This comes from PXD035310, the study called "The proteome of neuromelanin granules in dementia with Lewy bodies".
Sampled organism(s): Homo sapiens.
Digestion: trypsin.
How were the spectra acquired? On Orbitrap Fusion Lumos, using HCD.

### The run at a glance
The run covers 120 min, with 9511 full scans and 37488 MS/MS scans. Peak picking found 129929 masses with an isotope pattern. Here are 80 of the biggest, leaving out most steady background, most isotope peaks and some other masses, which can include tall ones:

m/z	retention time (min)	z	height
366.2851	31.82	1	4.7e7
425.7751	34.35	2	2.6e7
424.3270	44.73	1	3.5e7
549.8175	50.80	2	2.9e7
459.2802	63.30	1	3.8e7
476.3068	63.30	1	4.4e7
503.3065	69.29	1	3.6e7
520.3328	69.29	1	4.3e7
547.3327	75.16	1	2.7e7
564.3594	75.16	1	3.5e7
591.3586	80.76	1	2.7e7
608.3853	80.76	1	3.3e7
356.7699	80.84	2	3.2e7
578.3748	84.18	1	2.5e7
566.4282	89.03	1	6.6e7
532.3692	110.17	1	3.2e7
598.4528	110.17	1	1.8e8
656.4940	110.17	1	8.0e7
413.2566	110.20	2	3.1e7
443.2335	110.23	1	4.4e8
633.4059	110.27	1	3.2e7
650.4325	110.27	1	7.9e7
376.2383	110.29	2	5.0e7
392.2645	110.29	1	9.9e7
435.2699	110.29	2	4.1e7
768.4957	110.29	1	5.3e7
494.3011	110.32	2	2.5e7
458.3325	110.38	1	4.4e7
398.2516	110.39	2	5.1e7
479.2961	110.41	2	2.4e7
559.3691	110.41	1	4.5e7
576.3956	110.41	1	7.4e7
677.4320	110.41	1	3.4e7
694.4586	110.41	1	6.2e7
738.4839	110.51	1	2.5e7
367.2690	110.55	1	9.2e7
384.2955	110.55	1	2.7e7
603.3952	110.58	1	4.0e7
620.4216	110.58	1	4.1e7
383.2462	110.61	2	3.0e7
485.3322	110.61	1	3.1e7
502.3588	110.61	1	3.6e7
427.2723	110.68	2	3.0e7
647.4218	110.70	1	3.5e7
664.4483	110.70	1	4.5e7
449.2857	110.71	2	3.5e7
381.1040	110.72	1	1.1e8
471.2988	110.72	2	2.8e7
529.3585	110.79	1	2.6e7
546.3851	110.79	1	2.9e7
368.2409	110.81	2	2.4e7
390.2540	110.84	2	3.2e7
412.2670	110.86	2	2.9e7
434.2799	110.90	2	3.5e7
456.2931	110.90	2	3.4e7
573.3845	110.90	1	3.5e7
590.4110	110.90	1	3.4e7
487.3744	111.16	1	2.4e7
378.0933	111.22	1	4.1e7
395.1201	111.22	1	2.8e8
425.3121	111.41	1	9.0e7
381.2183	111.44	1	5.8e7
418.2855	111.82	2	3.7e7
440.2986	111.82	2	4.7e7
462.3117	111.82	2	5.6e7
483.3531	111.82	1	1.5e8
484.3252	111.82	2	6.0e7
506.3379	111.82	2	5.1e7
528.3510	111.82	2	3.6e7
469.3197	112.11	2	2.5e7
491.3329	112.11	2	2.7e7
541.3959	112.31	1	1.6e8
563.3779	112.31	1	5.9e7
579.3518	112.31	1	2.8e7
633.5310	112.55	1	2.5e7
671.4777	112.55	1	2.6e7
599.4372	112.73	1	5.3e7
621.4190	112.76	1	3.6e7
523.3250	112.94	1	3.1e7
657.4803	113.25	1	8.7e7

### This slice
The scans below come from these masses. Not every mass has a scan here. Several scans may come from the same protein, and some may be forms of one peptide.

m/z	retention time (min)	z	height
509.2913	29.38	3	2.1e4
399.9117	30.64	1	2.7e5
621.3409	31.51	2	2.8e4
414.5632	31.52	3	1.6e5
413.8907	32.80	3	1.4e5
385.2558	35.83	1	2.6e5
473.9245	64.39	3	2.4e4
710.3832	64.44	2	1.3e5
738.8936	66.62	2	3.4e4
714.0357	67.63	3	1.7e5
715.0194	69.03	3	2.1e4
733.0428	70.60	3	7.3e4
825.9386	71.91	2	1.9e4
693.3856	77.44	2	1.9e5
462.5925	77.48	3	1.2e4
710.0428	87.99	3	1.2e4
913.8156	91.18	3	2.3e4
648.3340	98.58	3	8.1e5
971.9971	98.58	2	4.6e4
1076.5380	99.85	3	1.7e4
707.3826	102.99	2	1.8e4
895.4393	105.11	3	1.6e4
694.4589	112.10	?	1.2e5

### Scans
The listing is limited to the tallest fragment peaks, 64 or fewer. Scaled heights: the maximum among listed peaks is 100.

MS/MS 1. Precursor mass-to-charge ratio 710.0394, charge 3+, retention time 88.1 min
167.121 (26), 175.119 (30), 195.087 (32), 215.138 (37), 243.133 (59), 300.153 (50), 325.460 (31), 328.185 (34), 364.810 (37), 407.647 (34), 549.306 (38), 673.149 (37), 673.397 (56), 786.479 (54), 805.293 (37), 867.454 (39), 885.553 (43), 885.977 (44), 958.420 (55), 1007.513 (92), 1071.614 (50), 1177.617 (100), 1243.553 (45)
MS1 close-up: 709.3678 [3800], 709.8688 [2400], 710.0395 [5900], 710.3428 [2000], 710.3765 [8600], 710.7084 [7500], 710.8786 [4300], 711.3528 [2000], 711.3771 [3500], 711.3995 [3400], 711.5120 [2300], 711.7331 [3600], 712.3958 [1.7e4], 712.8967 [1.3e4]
Annotation:
195.09: b2
328.19: int(LVD)
673.40: y5
786.48: y6
885.55: y7
885.98: y16 2+
958.42: b9
1071.61: y9
1243.55: b12
Proposed peptides:
1. GHYTEGAELVDAVLD(cam)VVRK [35%]
Source protein: Tubulin beta-4A chain (TUBB4A, P04350) (or a close relative), if the peptide is right

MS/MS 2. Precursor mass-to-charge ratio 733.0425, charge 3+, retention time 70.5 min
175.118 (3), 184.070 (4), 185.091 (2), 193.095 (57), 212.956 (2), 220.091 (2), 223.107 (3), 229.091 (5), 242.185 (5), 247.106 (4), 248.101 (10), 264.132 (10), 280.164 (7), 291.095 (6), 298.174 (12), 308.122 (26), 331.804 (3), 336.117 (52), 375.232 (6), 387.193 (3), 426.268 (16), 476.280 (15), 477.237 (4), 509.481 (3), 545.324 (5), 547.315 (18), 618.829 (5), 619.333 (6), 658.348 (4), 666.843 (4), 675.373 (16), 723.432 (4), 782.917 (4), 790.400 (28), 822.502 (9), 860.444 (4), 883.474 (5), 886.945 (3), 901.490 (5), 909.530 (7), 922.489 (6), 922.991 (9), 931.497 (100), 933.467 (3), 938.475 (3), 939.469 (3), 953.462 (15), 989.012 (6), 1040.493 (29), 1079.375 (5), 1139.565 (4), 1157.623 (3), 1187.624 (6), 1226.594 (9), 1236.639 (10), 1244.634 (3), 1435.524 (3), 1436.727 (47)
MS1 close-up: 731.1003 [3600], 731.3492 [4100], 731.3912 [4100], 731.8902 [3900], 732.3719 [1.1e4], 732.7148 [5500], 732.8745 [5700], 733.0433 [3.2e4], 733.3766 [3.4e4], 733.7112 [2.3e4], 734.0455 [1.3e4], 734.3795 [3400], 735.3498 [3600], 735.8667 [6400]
Annotation:
175.12: y1
185.09: int(PS)
193.10: a1
242.19: int(LK)
280.16: int(PSL-H2O)
298.17: int(PSL)
308.12: a2
336.12: b2
375.23: y3
387.19: y7-NH3 2+
426.27: int(PSLK)
476.28: y4
477.24: y8 2+
547.32: y5
658.35: y6-NH3
675.37: y6
782.92: y14 2+
790.40: y7
922.49: y17-H2O 2+
922.99: y17-NH3 2+
931.50: y17 2+
953.46: y8
989.01: y18 2+
1040.49: y9
1139.57: y10
1226.59: y11
1244.63: b11
1436.73: y13
Proposed peptides:
1. (cam)-YDPSLKPLSVSYDQATSLR [90%]
Source protein: Carbonic anhydrase 2 (CA2, P00918)

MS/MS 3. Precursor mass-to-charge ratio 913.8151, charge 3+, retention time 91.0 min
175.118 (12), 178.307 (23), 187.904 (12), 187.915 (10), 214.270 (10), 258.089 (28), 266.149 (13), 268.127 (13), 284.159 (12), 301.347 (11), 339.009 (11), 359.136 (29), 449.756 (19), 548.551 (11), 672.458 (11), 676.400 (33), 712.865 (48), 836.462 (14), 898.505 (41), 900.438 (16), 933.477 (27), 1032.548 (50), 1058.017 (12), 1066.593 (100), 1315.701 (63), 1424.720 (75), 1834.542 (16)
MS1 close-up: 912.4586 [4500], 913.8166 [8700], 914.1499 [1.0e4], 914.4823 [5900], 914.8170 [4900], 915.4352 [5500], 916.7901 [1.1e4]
Annotation:
175.12: y1
258.09: int(PC(cam))
266.15: b3-H2O
284.16: b3
359.14: int(PC(cam)T)
449.76: y8 2+
676.40: b7
712.87: y13 2+
898.51: y8
933.48: b9
1032.55: b10
1066.59: y10
1315.70: b13
1424.72: y13
Proposed peptides:
1. VPSVPPVPC(cam)VPSVPC(cam)TPAPQVGTQIR [90%]
Source protein: Keratin, type I cuticular Ha6 (KRT36, O76013) (or a close relative)

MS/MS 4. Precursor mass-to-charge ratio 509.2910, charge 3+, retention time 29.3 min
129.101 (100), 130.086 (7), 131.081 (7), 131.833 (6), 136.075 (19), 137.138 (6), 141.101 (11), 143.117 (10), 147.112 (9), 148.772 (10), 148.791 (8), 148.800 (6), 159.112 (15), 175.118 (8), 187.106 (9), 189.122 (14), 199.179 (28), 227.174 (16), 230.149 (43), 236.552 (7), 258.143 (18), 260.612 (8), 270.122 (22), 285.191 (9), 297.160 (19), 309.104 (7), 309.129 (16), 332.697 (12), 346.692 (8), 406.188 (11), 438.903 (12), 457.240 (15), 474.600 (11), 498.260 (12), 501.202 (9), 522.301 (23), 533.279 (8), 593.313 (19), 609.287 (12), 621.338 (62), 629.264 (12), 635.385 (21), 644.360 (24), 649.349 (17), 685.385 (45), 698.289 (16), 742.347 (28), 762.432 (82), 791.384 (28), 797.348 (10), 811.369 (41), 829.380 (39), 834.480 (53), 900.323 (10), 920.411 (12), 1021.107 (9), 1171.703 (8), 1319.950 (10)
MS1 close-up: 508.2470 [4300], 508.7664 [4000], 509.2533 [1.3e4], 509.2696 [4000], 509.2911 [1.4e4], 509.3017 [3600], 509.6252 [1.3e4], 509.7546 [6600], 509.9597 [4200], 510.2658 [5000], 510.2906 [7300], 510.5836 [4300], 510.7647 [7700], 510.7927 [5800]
Annotation:
129.10: a1
136.08: immonium Y
175.12: y1
285.19: b2
297.16: b6 2+
309.13: int(GGGH)
346.69: b7 2+
522.30: y4
593.31: b6
621.34: y12 2+
635.39: y5
685.39: y13 2+
834.48: y7
Proposed peptides:
1. (cam)-VKGGGHVAQIYAIR [70%]
Source protein: Small ribosomal subunit protein uS9 (RPS16, P62249), if the peptide is right

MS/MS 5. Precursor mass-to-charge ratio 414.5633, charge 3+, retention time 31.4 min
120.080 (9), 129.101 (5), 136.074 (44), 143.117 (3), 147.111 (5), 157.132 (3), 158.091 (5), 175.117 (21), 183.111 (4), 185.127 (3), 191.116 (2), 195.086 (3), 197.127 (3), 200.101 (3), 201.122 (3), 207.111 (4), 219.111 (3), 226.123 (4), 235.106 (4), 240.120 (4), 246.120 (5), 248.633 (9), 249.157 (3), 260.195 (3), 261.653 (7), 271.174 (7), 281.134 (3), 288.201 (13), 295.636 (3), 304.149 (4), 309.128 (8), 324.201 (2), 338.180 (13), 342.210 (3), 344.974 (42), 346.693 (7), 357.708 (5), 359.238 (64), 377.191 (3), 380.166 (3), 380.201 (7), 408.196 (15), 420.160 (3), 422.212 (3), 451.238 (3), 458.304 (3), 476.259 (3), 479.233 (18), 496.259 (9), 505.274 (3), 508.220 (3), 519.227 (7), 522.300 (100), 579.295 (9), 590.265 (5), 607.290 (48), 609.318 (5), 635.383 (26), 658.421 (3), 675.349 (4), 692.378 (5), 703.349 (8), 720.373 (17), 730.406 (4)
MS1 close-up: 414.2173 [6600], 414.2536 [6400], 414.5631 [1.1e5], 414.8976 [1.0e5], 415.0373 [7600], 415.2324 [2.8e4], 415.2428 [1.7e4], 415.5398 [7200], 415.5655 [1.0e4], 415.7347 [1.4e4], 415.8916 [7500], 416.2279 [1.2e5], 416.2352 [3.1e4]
Annotation:
136.07: immonium Y
157.13: int(AI-CO)
158.09: y1-NH3
175.12: y1
185.13: int(AI)
195.09: int(GH)
200.10: int(AQ)
207.11: int(YA-CO)
235.11: int(YA)
240.12: b6 2+
261.65: y4 2+
271.17: y2-NH3
281.13: a4
288.20: y2
295.64: b7-NH3 2+
304.15: b7 2+
309.13: b4
342.21: y3-NH3
359.24: y3
380.20: a5
408.20: b5
451.24: a6
479.23: b6
505.27: y4-NH3
522.30: y4
579.30: a7
590.27: b7-NH3
607.29: b7
635.38: y5
692.38: a8
703.35: b8-NH3
720.37: b8
Proposed peptides:
1. GGGHVAQIYAIR [99%]
Source protein: Small ribosomal subunit protein uS9 (RPS16, P62249)

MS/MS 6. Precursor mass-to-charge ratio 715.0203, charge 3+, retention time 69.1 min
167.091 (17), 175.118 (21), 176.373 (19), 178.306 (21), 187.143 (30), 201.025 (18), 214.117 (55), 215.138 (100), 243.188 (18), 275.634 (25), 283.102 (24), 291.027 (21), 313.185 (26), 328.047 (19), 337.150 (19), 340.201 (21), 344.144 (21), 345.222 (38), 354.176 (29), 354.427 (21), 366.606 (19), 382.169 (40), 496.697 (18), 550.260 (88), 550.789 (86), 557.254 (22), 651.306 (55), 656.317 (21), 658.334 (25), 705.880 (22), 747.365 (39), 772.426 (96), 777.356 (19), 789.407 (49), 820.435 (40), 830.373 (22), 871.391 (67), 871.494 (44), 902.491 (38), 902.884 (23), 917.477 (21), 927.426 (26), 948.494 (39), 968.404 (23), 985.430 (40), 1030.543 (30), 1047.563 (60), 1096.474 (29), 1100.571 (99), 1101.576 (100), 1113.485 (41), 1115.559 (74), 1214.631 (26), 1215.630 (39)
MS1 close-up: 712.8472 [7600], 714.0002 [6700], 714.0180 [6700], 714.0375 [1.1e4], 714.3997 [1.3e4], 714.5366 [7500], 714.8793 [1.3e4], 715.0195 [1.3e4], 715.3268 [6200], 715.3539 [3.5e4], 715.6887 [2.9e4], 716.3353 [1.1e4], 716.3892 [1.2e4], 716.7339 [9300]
Annotation:
175.12: y1
275.63: y4 2+
550.26: y4
557.25: y9 2+
651.31: y5
789.41: b6
871.39: y7
902.49: b7
968.40: y8-NH3
985.43: y8
1030.54: b8
1096.47: y9-NH3
1113.49: y9
Proposed peptides:
1. (cam)-LIKDDFLQQNGYTPYDR [35%]
2. LIK(cam)DDFLQQNGYTPYDR [10%]
3. LIKDD(cam)FLQQNGYTPYDR [10%]
4. LIKD(cam)DFLQQNGYTPYDR [10%]
Source protein: V-type proton ATPase catalytic subunit A (ATP6V1A, P38606), if the peptide is right

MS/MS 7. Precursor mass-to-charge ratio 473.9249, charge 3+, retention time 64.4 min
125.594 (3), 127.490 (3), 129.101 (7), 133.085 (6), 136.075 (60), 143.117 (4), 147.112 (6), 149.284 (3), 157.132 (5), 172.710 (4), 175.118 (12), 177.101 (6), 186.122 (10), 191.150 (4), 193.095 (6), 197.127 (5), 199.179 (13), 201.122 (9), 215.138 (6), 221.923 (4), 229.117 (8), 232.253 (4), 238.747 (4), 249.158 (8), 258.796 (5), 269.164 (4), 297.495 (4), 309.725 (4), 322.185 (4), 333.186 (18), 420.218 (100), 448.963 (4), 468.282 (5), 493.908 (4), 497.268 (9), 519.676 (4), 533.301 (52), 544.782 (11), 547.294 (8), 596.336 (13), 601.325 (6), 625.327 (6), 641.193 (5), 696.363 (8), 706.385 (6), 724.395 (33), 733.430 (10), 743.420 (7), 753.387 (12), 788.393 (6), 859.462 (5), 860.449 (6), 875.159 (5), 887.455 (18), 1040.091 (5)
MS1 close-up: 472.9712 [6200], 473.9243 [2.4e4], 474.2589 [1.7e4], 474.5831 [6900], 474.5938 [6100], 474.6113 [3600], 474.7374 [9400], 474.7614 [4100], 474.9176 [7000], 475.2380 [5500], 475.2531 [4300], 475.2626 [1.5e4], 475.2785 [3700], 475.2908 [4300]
Annotation:
136.08: immonium Y
175.12: y1
197.13: b2
201.12: int(SL)
333.19: y3
420.22: y4
468.28: b5
497.27: int(PSLAGA)
533.30: y5
596.34: b7
696.36: y6
706.39: b9-H2O
724.40: b9
753.39: y7
859.46: a10
887.46: b10
Proposed peptides:
1. VPSLAGAAGYISSAR [99%]
Source protein: Keratin, type I cuticular Ha6 (KRT36, O76013) (or a close relative)

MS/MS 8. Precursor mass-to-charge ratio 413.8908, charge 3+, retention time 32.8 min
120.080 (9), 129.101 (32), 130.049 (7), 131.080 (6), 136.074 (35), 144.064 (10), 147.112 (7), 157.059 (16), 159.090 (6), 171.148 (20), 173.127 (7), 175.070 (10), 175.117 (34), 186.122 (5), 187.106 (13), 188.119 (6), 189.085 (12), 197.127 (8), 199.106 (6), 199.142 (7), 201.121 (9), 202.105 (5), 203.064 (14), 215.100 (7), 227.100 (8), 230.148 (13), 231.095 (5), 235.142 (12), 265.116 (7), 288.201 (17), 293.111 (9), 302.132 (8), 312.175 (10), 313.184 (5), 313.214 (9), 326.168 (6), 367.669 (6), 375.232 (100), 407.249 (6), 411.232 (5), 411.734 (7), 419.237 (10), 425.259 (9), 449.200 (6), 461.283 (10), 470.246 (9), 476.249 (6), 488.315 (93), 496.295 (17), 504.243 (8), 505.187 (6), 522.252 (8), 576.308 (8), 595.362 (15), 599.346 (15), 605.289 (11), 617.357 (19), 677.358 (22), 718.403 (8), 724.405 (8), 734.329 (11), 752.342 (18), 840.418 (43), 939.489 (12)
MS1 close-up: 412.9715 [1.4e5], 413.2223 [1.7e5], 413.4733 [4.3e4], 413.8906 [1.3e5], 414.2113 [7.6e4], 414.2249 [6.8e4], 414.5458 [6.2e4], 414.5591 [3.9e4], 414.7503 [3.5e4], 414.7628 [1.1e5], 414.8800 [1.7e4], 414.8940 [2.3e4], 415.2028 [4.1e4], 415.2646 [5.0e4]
Annotation:
136.07: immonium Y
173.13: int(LS-CO)
175.12: y1
188.12: y3 2+
201.12: int(LS)
230.15: b2
231.10: int(ET)
265.12: int(YE-CO)
288.20: y2
293.11: int(YE)
367.67: b6-H2O 2+
375.23: y3
488.32: y4
504.24: b4-H2O
522.25: b4
599.35: y5-H2O
605.29: b5-H2O
617.36: y5
718.40: y6
734.33: b6-H2O
752.34: b6
Proposed peptides:
1. TKYETELSLR [99%]
Source protein: Keratin, type I cuticular Ha6 (KRT36, O76013) (or a close relative)
Another precursor seems to contribute: SDVVYTDWKK [z=3] - y1 147.11, b2 203.06, b3 302.13, y3 461.28, y4 576.31, y5 677.36, y6 840.42, y7 939.49

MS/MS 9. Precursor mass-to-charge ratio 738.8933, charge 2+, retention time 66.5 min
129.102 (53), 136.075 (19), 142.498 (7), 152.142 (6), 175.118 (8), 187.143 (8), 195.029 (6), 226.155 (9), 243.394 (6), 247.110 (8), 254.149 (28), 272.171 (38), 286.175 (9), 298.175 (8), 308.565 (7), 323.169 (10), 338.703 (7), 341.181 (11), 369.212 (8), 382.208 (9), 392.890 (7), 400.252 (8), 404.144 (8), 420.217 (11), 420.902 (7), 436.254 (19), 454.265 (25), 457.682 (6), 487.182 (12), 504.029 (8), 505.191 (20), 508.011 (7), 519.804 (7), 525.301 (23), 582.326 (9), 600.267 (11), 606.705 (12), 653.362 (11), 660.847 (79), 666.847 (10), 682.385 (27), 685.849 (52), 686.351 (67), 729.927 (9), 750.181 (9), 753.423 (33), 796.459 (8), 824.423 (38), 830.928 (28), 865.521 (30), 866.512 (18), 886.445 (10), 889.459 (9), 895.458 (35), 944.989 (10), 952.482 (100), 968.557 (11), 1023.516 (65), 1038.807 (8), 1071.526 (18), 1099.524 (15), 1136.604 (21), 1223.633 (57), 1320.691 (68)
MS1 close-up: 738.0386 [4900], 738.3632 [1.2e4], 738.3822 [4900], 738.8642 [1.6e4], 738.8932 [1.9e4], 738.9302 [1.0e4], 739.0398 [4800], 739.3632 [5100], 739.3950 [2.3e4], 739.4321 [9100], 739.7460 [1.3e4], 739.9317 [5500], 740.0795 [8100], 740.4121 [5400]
Relative to scan 7, the neutral mass is about 57.02 Da heavier. Shared peaks include that scan's y1 and y4. Moved by the same mass: that scan's b2 to 254.15, b5 to 525.30, b7 to 653.36.
Annotation:
129.10: a1
136.08: immonium Y
175.12: y1
226.16: a2
254.15: b2
298.18: int(PSL)
323.17: b3-H2O
341.18: b3
369.21: int(PSLA)
420.22: y4
436.25: b4-H2O
454.27: b4
525.30: b5
582.33: b6
653.36: b7
660.85: y14 2+
824.42: y8
895.46: y9
952.48: y10
1023.52: y11
1136.60: y12
1223.63: y13
1320.69: y14
Proposed peptides:
1. (cam)-VPSLAGAAGYISSAR [80%]
Source protein: Keratin, type I cuticular Ha6 (KRT36, O76013) (or a close relative), if the peptide is right

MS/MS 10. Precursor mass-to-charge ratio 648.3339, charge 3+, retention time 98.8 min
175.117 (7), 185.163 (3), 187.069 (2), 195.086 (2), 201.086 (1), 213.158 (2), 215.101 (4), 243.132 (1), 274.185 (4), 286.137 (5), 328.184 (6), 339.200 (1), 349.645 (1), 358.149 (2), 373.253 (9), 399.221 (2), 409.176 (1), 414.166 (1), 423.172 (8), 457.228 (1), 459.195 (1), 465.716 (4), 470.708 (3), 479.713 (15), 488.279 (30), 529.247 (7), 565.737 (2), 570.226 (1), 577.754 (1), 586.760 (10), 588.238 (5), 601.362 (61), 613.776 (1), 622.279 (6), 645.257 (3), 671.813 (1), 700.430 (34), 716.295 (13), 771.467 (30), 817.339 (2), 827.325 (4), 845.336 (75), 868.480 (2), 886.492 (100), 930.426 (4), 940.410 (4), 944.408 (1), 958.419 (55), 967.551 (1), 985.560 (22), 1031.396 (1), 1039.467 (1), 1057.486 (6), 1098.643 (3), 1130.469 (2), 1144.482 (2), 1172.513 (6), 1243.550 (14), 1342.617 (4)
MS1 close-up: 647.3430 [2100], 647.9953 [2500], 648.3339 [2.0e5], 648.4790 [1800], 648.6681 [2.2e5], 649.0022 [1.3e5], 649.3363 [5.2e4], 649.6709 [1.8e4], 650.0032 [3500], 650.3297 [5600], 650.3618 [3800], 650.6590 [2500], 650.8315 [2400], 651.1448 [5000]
Annotation:
175.12: y1
185.16: int(LV-CO)
187.07: int(EG)
195.09: b2
201.09: int(AE)
213.16: int(LV)
215.10: int(VD)
243.13: int(EL)
274.19: y2
286.14: int(VDA)
328.18: int(LVD)
349.65: b7-H2O 2+
358.15: b3
373.25: y3
399.22: int(LVDA)
414.17: b8-H2O 2+
423.17: b8 2+
457.23: int(ELVD)
459.20: b4
470.71: b9-H2O 2+
479.71: b9 2+
488.28: y4
529.25: b10 2+
570.23: b5-H2O
577.75: b11-H2O 2+
586.76: b11 2+
588.24: b5
601.36: y5
622.28: b12 2+
645.26: b6
671.81: b13 2+
700.43: y6
716.30: b7
771.47: y7
817.34: a8
827.33: b8-H2O
845.34: b8
868.48: y8-H2O
886.49: y8
930.43: a9
940.41: b9-H2O
958.42: b9
967.55: y9-H2O
985.56: y9
1057.49: b10
1098.64: y10
1172.51: b11
1243.55: b12
1342.62: b13
Proposed peptides:
1. GHYTEGAELVDAVLDVVR [99%]
Source protein: Tubulin beta-4A chain (TUBB4A, P04350) (or a close relative)

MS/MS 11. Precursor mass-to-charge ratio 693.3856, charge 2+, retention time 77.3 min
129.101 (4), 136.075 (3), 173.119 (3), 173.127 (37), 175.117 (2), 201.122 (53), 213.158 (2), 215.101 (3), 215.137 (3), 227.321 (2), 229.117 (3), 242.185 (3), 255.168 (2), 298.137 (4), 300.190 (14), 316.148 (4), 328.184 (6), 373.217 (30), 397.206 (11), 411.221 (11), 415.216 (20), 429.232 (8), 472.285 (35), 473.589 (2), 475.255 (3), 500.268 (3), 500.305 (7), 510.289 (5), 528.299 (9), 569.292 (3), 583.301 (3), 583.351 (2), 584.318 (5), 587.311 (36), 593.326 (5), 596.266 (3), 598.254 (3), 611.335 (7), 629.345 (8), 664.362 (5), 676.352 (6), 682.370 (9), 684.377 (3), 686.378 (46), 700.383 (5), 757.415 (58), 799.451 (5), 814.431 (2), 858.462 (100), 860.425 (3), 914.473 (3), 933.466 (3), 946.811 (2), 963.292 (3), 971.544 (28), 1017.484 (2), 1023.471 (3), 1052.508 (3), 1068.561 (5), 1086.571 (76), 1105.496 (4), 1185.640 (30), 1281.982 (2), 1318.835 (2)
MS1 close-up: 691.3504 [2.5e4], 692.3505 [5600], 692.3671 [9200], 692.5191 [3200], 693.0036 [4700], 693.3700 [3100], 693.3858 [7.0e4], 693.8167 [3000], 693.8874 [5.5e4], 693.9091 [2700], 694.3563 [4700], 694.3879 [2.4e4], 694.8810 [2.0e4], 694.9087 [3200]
Annotation:
173.13: a2
175.12: y1
201.12: b2
213.16: int(LV)
215.10: int(VD)
215.14: int(LT)
229.12: int(DL)
300.19: b3
328.18: int(LVD)
373.22: y3
397.21: b4-H2O
411.22: int(VDVP)
415.22: b4
429.23: int(VDLT)
472.29: y4
500.31: a5
510.29: b5-H2O
528.30: b5
584.32: y11-H2O 2+
587.31: y5
593.33: y11 2+
611.34: b6-H2O
629.35: b6
682.37: b7-H2O
684.38: precursor-H2O 2+
686.38: y6
700.38: b7
757.42: y7
799.45: b8
858.46: y8
914.47: b9
971.54: y9
1068.56: y10-H2O
1086.57: y10
1185.64: y11
Proposed peptides:
1. SLVDLTAVDVPTR [99%]
Source protein: NADH dehydrogenase [ubiquinone] iron-sulfur protein 3, mitochondrial (NDUFS3, O75489)

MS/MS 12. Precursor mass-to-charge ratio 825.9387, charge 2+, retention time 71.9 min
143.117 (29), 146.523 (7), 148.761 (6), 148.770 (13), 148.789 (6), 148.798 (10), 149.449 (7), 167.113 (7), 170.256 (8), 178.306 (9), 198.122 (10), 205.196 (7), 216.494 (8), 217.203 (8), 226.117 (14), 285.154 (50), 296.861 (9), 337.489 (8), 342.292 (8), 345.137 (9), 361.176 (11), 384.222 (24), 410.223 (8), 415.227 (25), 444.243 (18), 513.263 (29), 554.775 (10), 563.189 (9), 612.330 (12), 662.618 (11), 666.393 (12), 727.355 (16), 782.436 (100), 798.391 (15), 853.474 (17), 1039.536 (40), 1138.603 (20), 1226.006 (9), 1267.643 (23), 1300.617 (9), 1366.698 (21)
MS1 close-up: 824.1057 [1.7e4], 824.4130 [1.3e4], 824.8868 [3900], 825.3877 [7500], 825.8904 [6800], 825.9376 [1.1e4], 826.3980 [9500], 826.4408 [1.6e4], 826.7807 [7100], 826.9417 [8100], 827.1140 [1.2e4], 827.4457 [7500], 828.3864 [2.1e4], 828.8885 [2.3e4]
Annotation:
143.12: a1
285.15: b2
384.22: b3
513.26: b4
612.33: b5
727.36: b6
782.44: y7
798.39: b7
853.47: y8
1039.54: y10
1138.60: y11
1267.64: y12
Proposed peptides:
1. (cam)-LNVEVDAAPPVDLNK [70%]
Source protein: Keratin, type I cuticular Ha6 (KRT36, O76013) (or a close relative), if the peptide is right

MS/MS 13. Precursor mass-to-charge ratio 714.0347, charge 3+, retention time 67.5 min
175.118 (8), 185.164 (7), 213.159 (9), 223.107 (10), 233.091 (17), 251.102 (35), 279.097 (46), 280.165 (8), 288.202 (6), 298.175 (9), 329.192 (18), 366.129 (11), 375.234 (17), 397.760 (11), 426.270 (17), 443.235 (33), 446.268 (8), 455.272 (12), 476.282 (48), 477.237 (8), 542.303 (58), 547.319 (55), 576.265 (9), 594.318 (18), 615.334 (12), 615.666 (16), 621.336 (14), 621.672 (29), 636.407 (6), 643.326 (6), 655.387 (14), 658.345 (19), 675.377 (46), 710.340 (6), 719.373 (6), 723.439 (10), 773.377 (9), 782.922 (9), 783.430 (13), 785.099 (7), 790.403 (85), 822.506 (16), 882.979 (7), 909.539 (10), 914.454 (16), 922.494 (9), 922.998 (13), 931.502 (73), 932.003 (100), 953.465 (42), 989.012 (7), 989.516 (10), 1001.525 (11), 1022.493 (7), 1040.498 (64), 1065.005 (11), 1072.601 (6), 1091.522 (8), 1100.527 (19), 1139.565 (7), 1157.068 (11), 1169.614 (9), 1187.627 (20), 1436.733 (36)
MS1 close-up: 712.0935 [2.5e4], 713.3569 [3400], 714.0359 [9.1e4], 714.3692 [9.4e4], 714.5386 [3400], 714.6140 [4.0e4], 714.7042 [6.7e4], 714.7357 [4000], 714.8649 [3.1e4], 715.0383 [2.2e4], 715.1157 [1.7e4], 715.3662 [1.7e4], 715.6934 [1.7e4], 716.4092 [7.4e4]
Relative to scan 2, the neutral mass is about 57.02 Da lighter. The peaks in common include that scan's y8, y8 2+, y9, y10, y13, y14 2+, y17 2+ and y18 2+. Shifted by that mass: that scan's b2 to 279.10, b11 to 1187.63.
Annotation:
175.12: y1
251.10: a2
279.10: b2
280.17: int(PSL-H2O)
288.20: y2
298.18: int(PSL)
366.13: int(SYD)
375.23: y3
426.27: int(PSLK)
476.28: y4
477.24: y8 2+
547.32: y5
576.27: b5
594.32: b11 2+
621.34: y17 3+
621.67: y17 3+ M+1
636.41: int(PSLKPL)
658.35: y6-NH3
675.38: y6
773.38: y7-NH3
782.92: y14 2+
783.43: y14 2+ M+1
790.40: y7
882.98: y16 2+
922.49: y17-H2O 2+
923.00: y17-H2O 2+ M+1
931.50: y17 2+
932.00: y17 2+ M+1
953.47: y8
989.01: y18 2+
989.52: y18 2+ M+1
1001.53: b9
1022.49: y9-H2O
1040.50: y9
1139.57: y10
1169.61: b11-H2O
1187.63: b11
1436.73: y13
Proposed peptides:
1. YDPSLKPLSVSYDQATSLR [99%]
Source protein: Carbonic anhydrase 2 (CA2, P00918)

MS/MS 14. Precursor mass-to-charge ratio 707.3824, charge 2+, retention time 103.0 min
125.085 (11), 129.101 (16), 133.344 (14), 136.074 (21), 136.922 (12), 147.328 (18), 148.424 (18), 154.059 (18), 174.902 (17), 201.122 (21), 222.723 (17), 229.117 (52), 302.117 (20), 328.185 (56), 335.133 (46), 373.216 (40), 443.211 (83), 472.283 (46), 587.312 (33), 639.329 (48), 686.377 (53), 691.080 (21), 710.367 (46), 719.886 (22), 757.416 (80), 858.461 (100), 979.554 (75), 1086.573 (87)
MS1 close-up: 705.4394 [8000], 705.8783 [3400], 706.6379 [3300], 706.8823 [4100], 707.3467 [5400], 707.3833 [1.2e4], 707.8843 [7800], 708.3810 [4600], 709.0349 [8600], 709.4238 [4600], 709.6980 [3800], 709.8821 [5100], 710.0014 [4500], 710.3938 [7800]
Relative to scan 11, this peptide measures about 27.99 Da heavier. Recurring here: that scan's y3, y4, y5, y6, y7, y8 and y10. Shifted by that mass: that scan's b2 to 229.12, b3 to 328.19, b4 to 443.21.
Annotation:
201.12: a2
229.12: b2
328.19: b3
373.22: y3
443.21: b4
472.28: y4
587.31: y5
639.33: b6-H2O
686.38: y6
710.37: b7-H2O
757.42: y7
858.46: y8
1086.57: y10
Proposed peptides:
1. (fo)-SLVDLTAVDVPTR [85%]
Source protein: NADH dehydrogenase [ubiquinone] iron-sulfur protein 3, mitochondrial (NDUFS3, O75489)

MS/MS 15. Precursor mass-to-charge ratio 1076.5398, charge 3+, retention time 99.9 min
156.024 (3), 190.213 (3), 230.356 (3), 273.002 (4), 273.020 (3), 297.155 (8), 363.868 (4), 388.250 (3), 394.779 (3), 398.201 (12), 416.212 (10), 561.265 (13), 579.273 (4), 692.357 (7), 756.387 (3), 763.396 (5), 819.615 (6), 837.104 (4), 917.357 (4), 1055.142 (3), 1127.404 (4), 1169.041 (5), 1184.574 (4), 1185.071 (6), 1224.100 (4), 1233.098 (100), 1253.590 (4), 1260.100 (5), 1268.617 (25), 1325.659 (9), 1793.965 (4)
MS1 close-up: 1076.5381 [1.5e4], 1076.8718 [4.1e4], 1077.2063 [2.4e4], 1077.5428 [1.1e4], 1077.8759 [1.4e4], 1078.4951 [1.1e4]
Annotation:
297.16: b3-H2O
398.20: b4-H2O
416.21: b4
561.27: b5-H2O
579.27: b5
692.36: b6
763.40: b7
1184.57: y21 2+
1185.07: y21 2+ M+1
1224.10: y22-H2O 2+
1233.10: y22 2+
1260.10: y23-NH3 2+
1268.62: y23 2+
Proposed peptides:
1. (cam)-GTVTYIAPPGNYDTSDVVLELEFEGVKEK [35%]
Source protein: V-type proton ATPase catalytic subunit A (ATP6V1A, P38606), if the peptide is right

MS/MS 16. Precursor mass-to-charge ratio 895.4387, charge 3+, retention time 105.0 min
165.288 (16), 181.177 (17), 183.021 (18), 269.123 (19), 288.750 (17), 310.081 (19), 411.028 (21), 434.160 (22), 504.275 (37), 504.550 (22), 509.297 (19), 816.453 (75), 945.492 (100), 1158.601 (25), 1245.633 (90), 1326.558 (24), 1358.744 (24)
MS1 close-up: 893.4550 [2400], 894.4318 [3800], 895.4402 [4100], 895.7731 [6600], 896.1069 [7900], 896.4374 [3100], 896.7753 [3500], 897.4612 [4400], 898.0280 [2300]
Annotation:
504.28: y4
816.45: y7
945.49: y8
1158.60: y10
1245.63: y11
1326.56: b11
Proposed peptides:
1. YSSQLAQM(ox)QC(cam)LISNVEAQLSEIR [90%]
Source protein: Keratin, type I cuticular Ha6 (KRT36, O76013) (or a close relative)

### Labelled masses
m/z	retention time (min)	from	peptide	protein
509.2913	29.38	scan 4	(cam)-VKGGGHVAQIYAIR (uncertain)	RPS16, if the peptide is right
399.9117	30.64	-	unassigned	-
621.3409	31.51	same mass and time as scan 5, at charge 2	GGGHVAQIYAIR	RPS16
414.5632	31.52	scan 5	GGGHVAQIYAIR	RPS16
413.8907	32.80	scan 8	TKYETELSLR	KRT36 (or a close relative)
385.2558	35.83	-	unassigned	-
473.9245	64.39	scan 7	VPSLAGAAGYISSAR	KRT36 (or a close relative)
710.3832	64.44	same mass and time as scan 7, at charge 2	VPSLAGAAGYISSAR	KRT36 (or a close relative)
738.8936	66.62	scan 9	(cam)-VPSLAGAAGYISSAR (uncertain)	KRT36 (or a close relative), if the peptide is right
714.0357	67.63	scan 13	YDPSLKPLSVSYDQATSLR	CA2
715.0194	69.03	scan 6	(cam)-LIKDDFLQQNGYTPYDR (only a guess)	ATP6V1A, if the peptide is right
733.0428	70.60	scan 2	(cam)-YDPSLKPLSVSYDQATSLR	CA2
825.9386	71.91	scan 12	(cam)-LNVEVDAAPPVDLNK (uncertain)	KRT36 (or a close relative), if the peptide is right
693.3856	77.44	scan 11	SLVDLTAVDVPTR	NDUFS3
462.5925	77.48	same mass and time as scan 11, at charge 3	SLVDLTAVDVPTR	NDUFS3
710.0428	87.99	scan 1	GHYTEGAELVDAVLD(cam)VVRK (only a guess)	TUBB4A (or a close relative), if the peptide is right
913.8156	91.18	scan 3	VPSVPPVPC(cam)VPSVPC(cam)TPAPQVGTQIR	KRT36 (or a close relative)
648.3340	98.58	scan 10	GHYTEGAELVDAVLDVVR	TUBB4A (or a close relative)
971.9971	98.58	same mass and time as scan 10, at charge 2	GHYTEGAELVDAVLDVVR	TUBB4A (or a close relative)
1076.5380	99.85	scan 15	(cam)-GTVTYIAPPGNYDTSDVVLELEFEGVKEK (only a guess)	ATP6V1A, if the peptide is right
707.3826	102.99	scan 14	(fo)-SLVDLTAVDVPTR	NDUFS3
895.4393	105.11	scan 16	YSSQLAQM(ox)QC(cam)LISNVEAQLSEIR	KRT36 (or a close relative)
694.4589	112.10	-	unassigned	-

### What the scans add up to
- Scans 3, 7, 8 and 16: 4 peptides of Keratin, type I cuticular Ha6 (KRT36, O76013). These scans cover residues 39-53, 180-189, 344-366 and 419-444 of its 467 residues. 1 of the peptides could also come from a close relative. Scans 9 and 12 may belong here too.